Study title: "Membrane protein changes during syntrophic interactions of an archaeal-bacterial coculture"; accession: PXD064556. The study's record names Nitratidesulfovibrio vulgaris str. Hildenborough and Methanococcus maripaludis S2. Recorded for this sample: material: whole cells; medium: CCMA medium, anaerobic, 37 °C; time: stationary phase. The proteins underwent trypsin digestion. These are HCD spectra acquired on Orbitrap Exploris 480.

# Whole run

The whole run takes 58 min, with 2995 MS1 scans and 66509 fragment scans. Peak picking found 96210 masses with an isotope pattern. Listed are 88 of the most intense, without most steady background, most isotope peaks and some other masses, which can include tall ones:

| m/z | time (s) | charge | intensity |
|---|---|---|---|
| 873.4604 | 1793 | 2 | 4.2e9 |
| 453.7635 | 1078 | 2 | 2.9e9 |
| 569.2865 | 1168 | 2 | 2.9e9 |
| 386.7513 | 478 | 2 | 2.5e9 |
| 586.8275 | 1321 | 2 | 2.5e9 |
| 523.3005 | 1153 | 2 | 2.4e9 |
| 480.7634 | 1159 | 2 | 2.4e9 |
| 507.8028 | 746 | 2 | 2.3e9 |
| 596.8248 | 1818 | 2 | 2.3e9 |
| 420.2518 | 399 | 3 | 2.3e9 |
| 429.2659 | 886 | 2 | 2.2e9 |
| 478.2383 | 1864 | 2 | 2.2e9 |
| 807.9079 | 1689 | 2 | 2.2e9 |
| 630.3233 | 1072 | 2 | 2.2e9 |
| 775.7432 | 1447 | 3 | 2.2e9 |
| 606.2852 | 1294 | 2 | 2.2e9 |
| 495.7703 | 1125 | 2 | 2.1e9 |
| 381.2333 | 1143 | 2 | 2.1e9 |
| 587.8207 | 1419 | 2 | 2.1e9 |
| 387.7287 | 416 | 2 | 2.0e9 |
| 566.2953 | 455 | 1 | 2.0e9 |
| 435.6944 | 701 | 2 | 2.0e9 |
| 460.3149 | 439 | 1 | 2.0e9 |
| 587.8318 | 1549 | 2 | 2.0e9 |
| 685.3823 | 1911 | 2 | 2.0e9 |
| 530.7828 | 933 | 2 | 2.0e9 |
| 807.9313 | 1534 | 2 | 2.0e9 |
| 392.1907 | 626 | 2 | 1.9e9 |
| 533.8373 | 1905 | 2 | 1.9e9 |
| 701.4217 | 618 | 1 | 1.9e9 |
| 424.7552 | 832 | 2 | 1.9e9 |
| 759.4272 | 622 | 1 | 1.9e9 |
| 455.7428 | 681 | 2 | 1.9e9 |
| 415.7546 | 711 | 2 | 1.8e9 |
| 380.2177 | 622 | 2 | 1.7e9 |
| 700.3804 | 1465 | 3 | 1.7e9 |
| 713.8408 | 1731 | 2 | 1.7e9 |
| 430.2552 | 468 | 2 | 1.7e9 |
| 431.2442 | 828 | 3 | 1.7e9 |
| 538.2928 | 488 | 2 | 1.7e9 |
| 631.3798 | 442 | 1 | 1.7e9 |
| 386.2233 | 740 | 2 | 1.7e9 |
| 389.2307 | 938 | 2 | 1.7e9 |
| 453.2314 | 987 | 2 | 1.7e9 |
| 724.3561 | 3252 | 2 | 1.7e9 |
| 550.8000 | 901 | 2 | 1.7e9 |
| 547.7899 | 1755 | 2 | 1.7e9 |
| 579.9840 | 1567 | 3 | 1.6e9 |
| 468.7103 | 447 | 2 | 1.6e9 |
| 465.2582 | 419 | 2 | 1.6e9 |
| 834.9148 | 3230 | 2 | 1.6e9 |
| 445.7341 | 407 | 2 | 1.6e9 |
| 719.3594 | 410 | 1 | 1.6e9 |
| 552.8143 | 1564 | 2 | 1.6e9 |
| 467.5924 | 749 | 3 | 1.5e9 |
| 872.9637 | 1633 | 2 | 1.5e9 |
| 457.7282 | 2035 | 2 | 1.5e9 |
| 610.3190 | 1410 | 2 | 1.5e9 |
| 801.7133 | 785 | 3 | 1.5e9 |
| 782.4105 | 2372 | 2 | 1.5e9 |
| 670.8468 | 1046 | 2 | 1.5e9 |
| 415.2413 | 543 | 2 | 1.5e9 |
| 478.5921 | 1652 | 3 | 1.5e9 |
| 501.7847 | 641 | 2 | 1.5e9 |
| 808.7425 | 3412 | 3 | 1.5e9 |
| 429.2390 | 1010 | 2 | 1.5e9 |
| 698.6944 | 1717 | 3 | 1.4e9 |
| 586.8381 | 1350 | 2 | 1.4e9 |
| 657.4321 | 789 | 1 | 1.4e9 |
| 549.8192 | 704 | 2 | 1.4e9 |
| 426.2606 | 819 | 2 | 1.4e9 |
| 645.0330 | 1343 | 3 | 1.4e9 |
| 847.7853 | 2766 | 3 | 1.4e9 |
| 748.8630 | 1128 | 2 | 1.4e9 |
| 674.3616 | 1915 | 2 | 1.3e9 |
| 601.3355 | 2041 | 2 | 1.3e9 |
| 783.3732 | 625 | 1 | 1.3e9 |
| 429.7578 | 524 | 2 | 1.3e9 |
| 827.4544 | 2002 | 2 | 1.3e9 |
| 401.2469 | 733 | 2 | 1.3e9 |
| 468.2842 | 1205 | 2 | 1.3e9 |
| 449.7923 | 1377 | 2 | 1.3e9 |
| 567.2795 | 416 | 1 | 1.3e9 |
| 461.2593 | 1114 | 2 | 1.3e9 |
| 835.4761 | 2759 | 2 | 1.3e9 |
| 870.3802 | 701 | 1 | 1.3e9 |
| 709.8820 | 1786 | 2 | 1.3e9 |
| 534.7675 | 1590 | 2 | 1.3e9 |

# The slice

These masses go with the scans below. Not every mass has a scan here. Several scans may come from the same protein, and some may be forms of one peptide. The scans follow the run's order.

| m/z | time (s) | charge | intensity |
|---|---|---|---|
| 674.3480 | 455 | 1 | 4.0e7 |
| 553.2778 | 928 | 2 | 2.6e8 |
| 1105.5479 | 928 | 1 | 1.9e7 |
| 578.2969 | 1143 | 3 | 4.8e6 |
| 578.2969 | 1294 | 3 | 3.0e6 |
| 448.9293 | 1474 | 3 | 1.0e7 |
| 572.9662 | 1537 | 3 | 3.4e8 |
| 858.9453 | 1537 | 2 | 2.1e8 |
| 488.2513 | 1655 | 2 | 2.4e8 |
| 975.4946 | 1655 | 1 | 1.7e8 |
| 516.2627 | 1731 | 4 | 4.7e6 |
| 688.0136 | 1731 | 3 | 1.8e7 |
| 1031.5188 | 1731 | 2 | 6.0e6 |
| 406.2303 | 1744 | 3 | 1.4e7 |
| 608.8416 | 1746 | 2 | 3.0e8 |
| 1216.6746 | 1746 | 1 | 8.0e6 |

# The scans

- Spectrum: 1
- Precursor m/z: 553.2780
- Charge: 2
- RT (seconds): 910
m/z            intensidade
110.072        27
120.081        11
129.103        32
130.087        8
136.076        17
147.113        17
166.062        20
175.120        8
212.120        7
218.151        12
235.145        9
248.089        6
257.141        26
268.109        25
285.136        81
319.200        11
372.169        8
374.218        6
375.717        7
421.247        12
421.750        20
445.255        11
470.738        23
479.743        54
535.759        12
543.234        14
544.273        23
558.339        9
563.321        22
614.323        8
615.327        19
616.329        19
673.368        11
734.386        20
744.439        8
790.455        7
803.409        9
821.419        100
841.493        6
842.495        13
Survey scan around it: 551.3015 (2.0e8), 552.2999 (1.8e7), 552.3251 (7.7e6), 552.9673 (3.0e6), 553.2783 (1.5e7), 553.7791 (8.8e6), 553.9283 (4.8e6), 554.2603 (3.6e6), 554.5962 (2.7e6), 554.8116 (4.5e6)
Call: FHSGNPFTAK - near certain, 99%
From: Oligopeptide/dipeptide ABC transporter, periplasmic oligopeptide/dipeptide-binding protein (DVU_0169, Q72FP4, Nitratidesulfovibrio vulgaris)
Peak annotations: 110.072 [immonium H]; 120.081 [immonium F]; 129.103 [y1-H2O]; 130.087 [y1-NH3]; 147.113 [y1]; 218.151 [y2]; 257.141 [a2]; 285.136 [b2]; 319.200 [y3]; 372.169 [b3]; 470.738 [y9-H2O(2+)]; 479.743 [y9(2+)]; 543.234 [b5]; 544.273 [p-H2O(2+)]; 563.321 [y5]; 734.386 [y7]; 803.409 [y8-H2O]; 821.419 [y8]

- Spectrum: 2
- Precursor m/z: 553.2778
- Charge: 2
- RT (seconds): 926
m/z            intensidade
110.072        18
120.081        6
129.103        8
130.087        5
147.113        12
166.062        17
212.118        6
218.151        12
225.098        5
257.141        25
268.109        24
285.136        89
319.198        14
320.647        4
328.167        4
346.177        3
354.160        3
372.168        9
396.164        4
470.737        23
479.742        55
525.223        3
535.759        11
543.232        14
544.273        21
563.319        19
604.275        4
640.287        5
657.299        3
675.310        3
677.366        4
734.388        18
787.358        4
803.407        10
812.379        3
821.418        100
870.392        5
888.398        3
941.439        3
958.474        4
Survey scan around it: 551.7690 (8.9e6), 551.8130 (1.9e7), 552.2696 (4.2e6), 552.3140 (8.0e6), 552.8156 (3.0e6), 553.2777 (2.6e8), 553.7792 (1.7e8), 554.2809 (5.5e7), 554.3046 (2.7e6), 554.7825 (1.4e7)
Same precursor as scan 1 and at about the same time. The peaks in common include that scan's b5, y1, y2, y3, y5, y7, y8 and y9(2+).
Call: FHSGNPFTAK - near certain, 99%
From: Oligopeptide/dipeptide ABC transporter, periplasmic oligopeptide/dipeptide-binding protein (DVU_0169, Q72FP4, Nitratidesulfovibrio vulgaris)
Peak annotations: 110.072 [immonium H]; 120.081 [immonium F]; 129.103 [y1-H2O]; 130.087 [y1-NH3]; 147.113 [y1]; 218.151 [y2]; 225.098 [int(HS)]; 257.141 [a2]; 285.136 [b2]; 319.198 [y3]; 320.647 [b6(2+)]; 328.167 [int(PFT-H2O)]; 346.177 [int(PFT)]; 354.160 [b3-H2O]; 372.168 [b3]; 396.164 [int(HSGN)]; 470.737 [y9-H2O(2+)]; 479.742 [y9(2+)]; 525.223 [b5-H2O]; 543.232 [b5]; 544.273 [p-H2O(2+)]; 563.319 [y5]; 640.287 [b6]; 677.366 [y6]; 734.388 [y7]; 787.358 [b7]; 803.407 [y8-H2O]; 821.418 [y8]; 870.392 [b8-H2O]; 888.398 [b8]; 941.439 [b9-H2O]; 958.474 [y9]

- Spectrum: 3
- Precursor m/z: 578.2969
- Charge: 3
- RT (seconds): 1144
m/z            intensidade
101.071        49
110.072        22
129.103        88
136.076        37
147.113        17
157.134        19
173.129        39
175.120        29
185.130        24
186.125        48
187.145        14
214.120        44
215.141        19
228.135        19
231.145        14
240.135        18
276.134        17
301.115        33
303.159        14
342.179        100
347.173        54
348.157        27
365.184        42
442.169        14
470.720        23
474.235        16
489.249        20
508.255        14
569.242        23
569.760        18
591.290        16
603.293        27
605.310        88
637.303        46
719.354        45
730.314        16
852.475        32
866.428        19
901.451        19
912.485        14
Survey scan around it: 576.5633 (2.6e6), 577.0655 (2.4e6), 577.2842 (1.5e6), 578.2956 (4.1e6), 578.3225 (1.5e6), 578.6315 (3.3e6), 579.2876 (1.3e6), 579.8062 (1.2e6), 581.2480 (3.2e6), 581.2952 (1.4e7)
Call: LAEKW(ox)EQINPTTMR - long shot, 35% or something unlisted - likely, 65%
From: Oligopeptide/dipeptide ABC transporter, periplasmic oligopeptide/dipeptide-binding protein (DVU_0169, Q72FP4, Nitratidesulfovibrio vulgaris), if the peptide is right
Peak annotations: 101.071 [immonium Q]; 157.134 [a2]; 175.120 [y1]; 185.130 [b2]; 303.159 [y5(2+)]; 508.255 [y4]; 605.310 [y5]; 637.303 [y10-H2O(2+)]; 719.354 [y6]; 901.451 [b7]

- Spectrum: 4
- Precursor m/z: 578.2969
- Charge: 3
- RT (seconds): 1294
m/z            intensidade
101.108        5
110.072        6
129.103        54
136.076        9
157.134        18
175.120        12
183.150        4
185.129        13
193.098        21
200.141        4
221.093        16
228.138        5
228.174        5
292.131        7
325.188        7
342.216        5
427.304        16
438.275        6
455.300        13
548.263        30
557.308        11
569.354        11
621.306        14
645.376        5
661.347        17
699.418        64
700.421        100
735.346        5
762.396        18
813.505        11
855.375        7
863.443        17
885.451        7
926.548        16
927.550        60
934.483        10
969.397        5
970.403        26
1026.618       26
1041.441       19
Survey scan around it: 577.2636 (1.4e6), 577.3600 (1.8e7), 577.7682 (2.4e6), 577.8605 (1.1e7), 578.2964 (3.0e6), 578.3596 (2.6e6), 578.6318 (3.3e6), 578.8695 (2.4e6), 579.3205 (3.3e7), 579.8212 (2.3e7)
Call: LAEKWEQINPTTM(ox)R - very likely, 90%
From: Oligopeptide/dipeptide ABC transporter, periplasmic oligopeptide/dipeptide-binding protein (DVU_0169, Q72FP4, Nitratidesulfovibrio vulgaris)
Peak annotations: 101.108 [immonium K]; 157.134 [a2]; 175.120 [y1]; 185.129 [b2]; 557.308 [y5-CH4SO]; 621.306 [y5]; 735.346 [y6]; 885.451 [b7]
Looks chimeric with: GYATTIGNAMR, 2+, precursor 577.79. Ions: 221.093 [b2]; 292.131 [b3]; 548.263 [y5]; 661.347 [y6]; 762.396 [y7]; 863.443 [y8]; 934.483 [y9]

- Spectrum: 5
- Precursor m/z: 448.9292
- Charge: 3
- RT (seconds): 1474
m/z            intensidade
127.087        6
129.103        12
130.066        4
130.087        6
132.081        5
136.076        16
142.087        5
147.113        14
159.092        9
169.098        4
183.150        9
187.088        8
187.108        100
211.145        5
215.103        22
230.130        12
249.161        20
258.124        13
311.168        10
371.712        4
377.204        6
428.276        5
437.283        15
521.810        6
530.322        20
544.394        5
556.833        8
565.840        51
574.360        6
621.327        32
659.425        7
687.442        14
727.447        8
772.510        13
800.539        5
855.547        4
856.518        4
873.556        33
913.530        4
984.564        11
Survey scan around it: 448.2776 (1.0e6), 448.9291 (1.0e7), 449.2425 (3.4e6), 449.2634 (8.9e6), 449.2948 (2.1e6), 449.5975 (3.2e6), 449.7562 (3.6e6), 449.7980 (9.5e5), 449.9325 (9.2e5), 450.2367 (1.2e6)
Call: DVAWTLDRLKK - near certain, 99%
From: Oligopeptide/dipeptide ABC transporter, periplasmic oligopeptide/dipeptide-binding protein (DVU_0169, Q72FP4, Nitratidesulfovibrio vulgaris)
Peak annotations: 129.103 [y1-H2O]; 130.087 [y1-NH3]; 147.113 [y1]; 159.092 [immonium W]; 187.108 [a2]; 215.103 [b2]; 230.130 [int(AW-CO)]; 258.124 [int(AW)]; 428.276 [y7-H2O(2+)]; 437.283 [y7(2+)]; 521.810 [y8-NH3(2+)]; 530.322 [y8(2+)]; 544.394 [y4]; 556.833 [y9-H2O(2+)]; 565.840 [y9(2+)]; 659.425 [y5]; 772.510 [y6]; 855.547 [y7-H2O]; 873.556 [y7]

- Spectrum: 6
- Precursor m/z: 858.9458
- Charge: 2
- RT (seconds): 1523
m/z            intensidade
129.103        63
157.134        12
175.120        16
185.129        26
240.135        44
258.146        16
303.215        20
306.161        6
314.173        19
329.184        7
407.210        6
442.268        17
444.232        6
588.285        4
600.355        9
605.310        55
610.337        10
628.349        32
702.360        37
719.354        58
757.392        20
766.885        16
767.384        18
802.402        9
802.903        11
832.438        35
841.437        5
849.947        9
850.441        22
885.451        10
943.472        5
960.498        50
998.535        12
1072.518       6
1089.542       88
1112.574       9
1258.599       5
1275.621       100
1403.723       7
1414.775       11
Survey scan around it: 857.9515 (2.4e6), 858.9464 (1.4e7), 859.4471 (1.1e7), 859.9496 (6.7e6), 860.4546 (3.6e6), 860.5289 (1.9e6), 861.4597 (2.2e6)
Relative to scan 4, this peptide measures about 15.99 Da lighter. Shared peaks include scan 4's b2, b7 and y1. Shifted by that mass: scan 4's y5 to 605.310, y6 to 719.354.
Call: LAEKWEQINPTTMR - near certain, 99%
From: Oligopeptide/dipeptide ABC transporter, periplasmic oligopeptide/dipeptide-binding protein (DVU_0169, Q72FP4, Nitratidesulfovibrio vulgaris)
Peak annotations: 157.134 [a2]; 175.120 [y1]; 185.129 [b2]; 240.135 [int(EK-H2O)]; 258.146 [int(EK)]; 306.161 [y2]; 314.173 [b3]; 329.184 [int(AEK)]; 407.210 [y3]; 442.268 [b4]; 588.285 [y5-NH3]; 600.355 [a5]; 605.310 [y5]; 610.337 [b5-H2O]; 628.349 [b5]; 702.360 [y11(2+)]; 719.354 [y6]; 757.392 [b6]; 766.885 [y12(2+)]; 767.384 [y12(2+) 13C]; 802.402 [y13(2+)]; 802.903 [y13(2+) 13C]; 832.438 [y7]; 849.947 [p-H2O(2+)]; 885.451 [b7]; 943.472 [y8-NH3]; 960.498 [y8]; 998.535 [b8]; 1072.518 [y9-NH3]; 1089.542 [y9]; 1112.574 [b9]; 1258.599 [y10-NH3]; 1275.621 [y10]; 1403.723 [y11]

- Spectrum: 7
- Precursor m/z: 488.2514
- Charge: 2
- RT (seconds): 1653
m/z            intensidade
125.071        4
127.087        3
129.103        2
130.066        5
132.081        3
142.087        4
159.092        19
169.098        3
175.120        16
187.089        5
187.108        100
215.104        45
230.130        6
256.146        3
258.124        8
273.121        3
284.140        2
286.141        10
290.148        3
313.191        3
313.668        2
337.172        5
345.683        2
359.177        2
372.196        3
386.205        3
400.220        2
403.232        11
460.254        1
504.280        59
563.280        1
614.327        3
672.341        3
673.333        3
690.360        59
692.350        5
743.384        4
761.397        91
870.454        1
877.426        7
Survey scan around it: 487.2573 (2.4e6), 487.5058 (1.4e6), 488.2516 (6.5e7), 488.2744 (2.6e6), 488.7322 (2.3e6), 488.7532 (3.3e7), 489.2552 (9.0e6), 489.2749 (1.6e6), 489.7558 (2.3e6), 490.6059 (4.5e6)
Against scan 5, the neutral mass is about 369.28 Da lighter. Shared peaks include scan 5's b2. Shifted by that mass, divided by the ion's charge: that scan's y4 to 175.120 (y1 here), y5 to 290.148 (y2 here), y6 to 403.232 (y3 here), y7 to 504.280 (y4 here), y8(2+) to 345.683 (y5(2+) here).
Call: DVAWTLDR - near certain, 99%
From: Oligopeptide/dipeptide ABC transporter, periplasmic oligopeptide/dipeptide-binding protein (DVU_0169, Q72FP4, Nitratidesulfovibrio vulgaris)
Peak annotations: 159.092 [immonium W]; 175.120 [y1]; 187.108 [a2]; 215.104 [b2]; 230.130 [int(AW-CO)]; 258.124 [int(AW)]; 273.121 [y2-NH3]; 286.141 [b3]; 290.148 [y2]; 337.172 [y5-NH3(2+)]; 345.683 [y5(2+)]; 372.196 [y6-H2O(2+)]; 386.205 [y3-NH3]; 403.232 [y3]; 504.280 [y4]; 673.333 [y5-NH3]; 690.360 [y5]; 743.384 [y6-H2O]; 761.397 [y6]

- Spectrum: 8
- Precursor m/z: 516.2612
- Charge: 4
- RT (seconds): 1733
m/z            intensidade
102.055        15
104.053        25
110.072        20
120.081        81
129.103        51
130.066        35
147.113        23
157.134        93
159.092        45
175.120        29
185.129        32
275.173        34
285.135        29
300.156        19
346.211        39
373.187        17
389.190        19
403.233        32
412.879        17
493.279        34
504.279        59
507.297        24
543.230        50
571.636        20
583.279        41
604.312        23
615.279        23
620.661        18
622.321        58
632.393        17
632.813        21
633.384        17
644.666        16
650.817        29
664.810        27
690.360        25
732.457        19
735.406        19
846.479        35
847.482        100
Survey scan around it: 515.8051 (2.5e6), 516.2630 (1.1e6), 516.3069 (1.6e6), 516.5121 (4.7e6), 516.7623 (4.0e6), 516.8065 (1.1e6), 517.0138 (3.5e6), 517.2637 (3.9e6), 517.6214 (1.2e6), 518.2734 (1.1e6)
Relative to scan 7, the neutral mass is about 1086.53 Da heavier. Shared peaks include scan 7's y1, y3, y4 and y5.
Call: FHSGNPFTAKDVAWTLDR - very likely, 90%
From: Oligopeptide/dipeptide ABC transporter, periplasmic oligopeptide/dipeptide-binding protein (DVU_0169, Q72FP4, Nitratidesulfovibrio vulgaris)
Peak annotations: 110.072 [immonium H]; 120.081 [immonium F]; 159.092 [immonium W]; 175.120 [y1]; 285.135 [b2]; 403.233 [y3]; 504.279 [y4]; 543.230 [b5]; 690.360 [y5]

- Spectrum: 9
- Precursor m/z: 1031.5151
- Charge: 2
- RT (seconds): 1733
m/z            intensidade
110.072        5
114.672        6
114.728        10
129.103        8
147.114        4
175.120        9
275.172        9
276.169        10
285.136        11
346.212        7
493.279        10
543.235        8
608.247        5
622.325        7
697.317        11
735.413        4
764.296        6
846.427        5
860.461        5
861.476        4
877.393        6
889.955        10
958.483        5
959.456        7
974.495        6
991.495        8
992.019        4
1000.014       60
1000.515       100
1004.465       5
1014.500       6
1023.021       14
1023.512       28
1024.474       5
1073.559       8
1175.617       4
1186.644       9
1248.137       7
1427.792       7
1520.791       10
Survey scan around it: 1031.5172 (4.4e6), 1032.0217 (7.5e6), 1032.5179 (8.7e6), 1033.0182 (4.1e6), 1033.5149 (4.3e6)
The same neutral mass as scan 8, at another charge and at about the same time. The peaks in common include that scan's b2, b5 and y1.
Call: FHSGNPFTAKDVAWTLDR - very likely, 90%
From: Oligopeptide/dipeptide ABC transporter, periplasmic oligopeptide/dipeptide-binding protein (DVU_0169, Q72FP4, Nitratidesulfovibrio vulgaris)
Peak annotations: 110.072 [immonium H]; 175.120 [y1]; 285.136 [b2]; 543.235 [b5]; 860.461 [y7]; 959.456 [b9]

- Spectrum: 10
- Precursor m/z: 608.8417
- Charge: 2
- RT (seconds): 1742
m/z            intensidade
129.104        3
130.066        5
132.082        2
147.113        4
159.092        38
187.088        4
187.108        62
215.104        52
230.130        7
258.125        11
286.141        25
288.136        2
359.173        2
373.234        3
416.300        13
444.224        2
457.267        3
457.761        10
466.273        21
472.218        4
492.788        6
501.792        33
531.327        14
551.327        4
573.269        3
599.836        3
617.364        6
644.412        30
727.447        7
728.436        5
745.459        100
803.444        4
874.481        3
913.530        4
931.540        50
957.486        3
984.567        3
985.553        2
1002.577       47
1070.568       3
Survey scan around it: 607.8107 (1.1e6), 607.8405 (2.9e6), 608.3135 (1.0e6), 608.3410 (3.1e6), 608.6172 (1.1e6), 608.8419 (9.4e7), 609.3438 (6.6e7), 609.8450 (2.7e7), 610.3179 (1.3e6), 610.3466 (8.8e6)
Relative to scan 5, this peptide measures about 128.10 Da lighter. The peaks in common include scan 5's b2 and y1. Shifted by that mass, divided by the ion's charge: that scan's y4 to 416.300 (y3 here), y5 to 531.327 (y4 here), y6 to 644.412 (y5 here), y7 to 745.459 (y6 here), y7(2+) to 373.234 (y6(2+) here).
Call: DVAWTLDRLK - near certain, 99%
From: Oligopeptide/dipeptide ABC transporter, periplasmic oligopeptide/dipeptide-binding protein (DVU_0169, Q72FP4, Nitratidesulfovibrio vulgaris)
Peak annotations: 129.104 [y1-H2O]; 147.113 [y1]; 159.092 [immonium W]; 187.108 [a2]; 215.104 [b2]; 230.130 [int(AW-CO)]; 258.125 [int(AW)]; 286.141 [b3]; 288.136 [int(WT)]; 359.173 [int(AWT)]; 373.234 [y6(2+)]; 416.300 [y3]; 444.224 [a4]; 457.267 [y7-H2O(2+)]; 457.761 [y7-NH3(2+)]; 466.273 [y7(2+)]; 472.218 [b4]; 492.788 [y8-H2O(2+)]; 501.792 [y8(2+)]; 531.327 [y4]; 551.327 [y9(2+)]; 573.269 [b5]; 599.836 [p-H2O(2+)]; 644.412 [y5]; 727.447 [y6-H2O]; 728.436 [y6-NH3]; 745.459 [y6]; 913.530 [y7-H2O]; 931.540 [y7]; 957.486 [b8]; 984.567 [y8-H2O]; 985.553 [y8-NH3]; 1002.577 [y8]; 1070.568 [b9]

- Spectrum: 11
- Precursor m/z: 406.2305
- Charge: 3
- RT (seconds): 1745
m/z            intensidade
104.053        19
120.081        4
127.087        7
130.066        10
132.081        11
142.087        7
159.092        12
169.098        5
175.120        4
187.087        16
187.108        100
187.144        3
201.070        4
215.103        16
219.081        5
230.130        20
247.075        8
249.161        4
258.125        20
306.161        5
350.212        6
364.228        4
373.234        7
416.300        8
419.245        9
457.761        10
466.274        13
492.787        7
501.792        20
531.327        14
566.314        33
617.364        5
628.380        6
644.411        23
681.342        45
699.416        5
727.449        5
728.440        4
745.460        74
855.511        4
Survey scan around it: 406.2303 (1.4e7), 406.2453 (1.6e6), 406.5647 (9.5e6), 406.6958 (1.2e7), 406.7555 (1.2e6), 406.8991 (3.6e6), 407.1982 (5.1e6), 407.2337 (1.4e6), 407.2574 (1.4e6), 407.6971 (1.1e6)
The same neutral mass as scan 10, at another charge and at about the same time. The peaks in common include that scan's b2, y3, y4, y5, y6, y6(2+), y7(2+) and y8(2+).
Call: DVAWTLDRLK - near certain, 99%
From: Oligopeptide/dipeptide ABC transporter, periplasmic oligopeptide/dipeptide-binding protein (DVU_0169, Q72FP4, Nitratidesulfovibrio vulgaris)
Peak annotations: 159.092 [immonium W]; 187.108 [a2]; 215.103 [b2]; 230.130 [int(AW-CO)]; 258.125 [int(AW)]; 364.228 [y6-H2O(2+)]; 373.234 [y6(2+)]; 416.300 [y3]; 457.761 [y7-NH3(2+)]; 466.274 [y7(2+)]; 492.787 [y8-H2O(2+)]; 501.792 [y8(2+)]; 531.327 [y4]; 644.411 [y5]; 727.449 [y6-H2O]; 728.440 [y6-NH3]; 745.460 [y6]

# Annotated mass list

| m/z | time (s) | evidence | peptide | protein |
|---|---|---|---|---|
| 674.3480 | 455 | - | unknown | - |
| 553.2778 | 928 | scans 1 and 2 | FHSGNPFTAK | Oligopeptide/dipeptide ABC transporter, periplasmic oligopeptide/dipeptide-binding protein (Q72FP4) |
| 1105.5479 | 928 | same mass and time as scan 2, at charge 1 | FHSGNPFTAK | Oligopeptide/dipeptide ABC transporter, periplasmic oligopeptide/dipeptide-binding protein (Q72FP4) |
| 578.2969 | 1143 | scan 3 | LAEKW(ox)EQINPTTMR (only a guess) | Oligopeptide/dipeptide ABC transporter, periplasmic oligopeptide/dipeptide-binding protein (Q72FP4), if the peptide is right |
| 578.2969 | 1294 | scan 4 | LAEKWEQINPTTM(ox)R | Oligopeptide/dipeptide ABC transporter, periplasmic oligopeptide/dipeptide-binding protein (Q72FP4) |
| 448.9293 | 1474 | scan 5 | DVAWTLDRLKK | Oligopeptide/dipeptide ABC transporter, periplasmic oligopeptide/dipeptide-binding protein (Q72FP4) |
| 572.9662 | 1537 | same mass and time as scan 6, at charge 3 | LAEKWEQINPTTMR | Oligopeptide/dipeptide ABC transporter, periplasmic oligopeptide/dipeptide-binding protein (Q72FP4) |
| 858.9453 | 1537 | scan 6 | LAEKWEQINPTTMR | Oligopeptide/dipeptide ABC transporter, periplasmic oligopeptide/dipeptide-binding protein (Q72FP4) |
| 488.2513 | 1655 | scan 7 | DVAWTLDR | Oligopeptide/dipeptide ABC transporter, periplasmic oligopeptide/dipeptide-binding protein (Q72FP4) |
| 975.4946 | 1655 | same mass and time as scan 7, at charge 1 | DVAWTLDR | Oligopeptide/dipeptide ABC transporter, periplasmic oligopeptide/dipeptide-binding protein (Q72FP4) |
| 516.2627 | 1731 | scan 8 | FHSGNPFTAKDVAWTLDR | Oligopeptide/dipeptide ABC transporter, periplasmic oligopeptide/dipeptide-binding protein (Q72FP4) |
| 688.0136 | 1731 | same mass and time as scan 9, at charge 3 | FHSGNPFTAKDVAWTLDR | Oligopeptide/dipeptide ABC transporter, periplasmic oligopeptide/dipeptide-binding protein (Q72FP4) |
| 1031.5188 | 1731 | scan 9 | FHSGNPFTAKDVAWTLDR | Oligopeptide/dipeptide ABC transporter, periplasmic oligopeptide/dipeptide-binding protein (Q72FP4) |
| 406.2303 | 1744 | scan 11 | DVAWTLDRLK | Oligopeptide/dipeptide ABC transporter, periplasmic oligopeptide/dipeptide-binding protein (Q72FP4) |
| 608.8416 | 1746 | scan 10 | DVAWTLDRLK | Oligopeptide/dipeptide ABC transporter, periplasmic oligopeptide/dipeptide-binding protein (Q72FP4) |
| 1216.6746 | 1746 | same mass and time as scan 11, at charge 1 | DVAWTLDRLK | Oligopeptide/dipeptide ABC transporter, periplasmic oligopeptide/dipeptide-binding protein (Q72FP4) |

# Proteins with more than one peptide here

- Scans 1, 2, 4, 5, 6, 7, 8, 9, 10 and 11: 6 peptides of Oligopeptide/dipeptide ABC transporter, periplasmic oligopeptide/dipeptide-binding protein (DVU_0169, Q72FP4, Nitratidesulfovibrio vulgaris). These scans cover residues 75-88 and 97-117 of its 520 residues. Scan 3 may belong here too.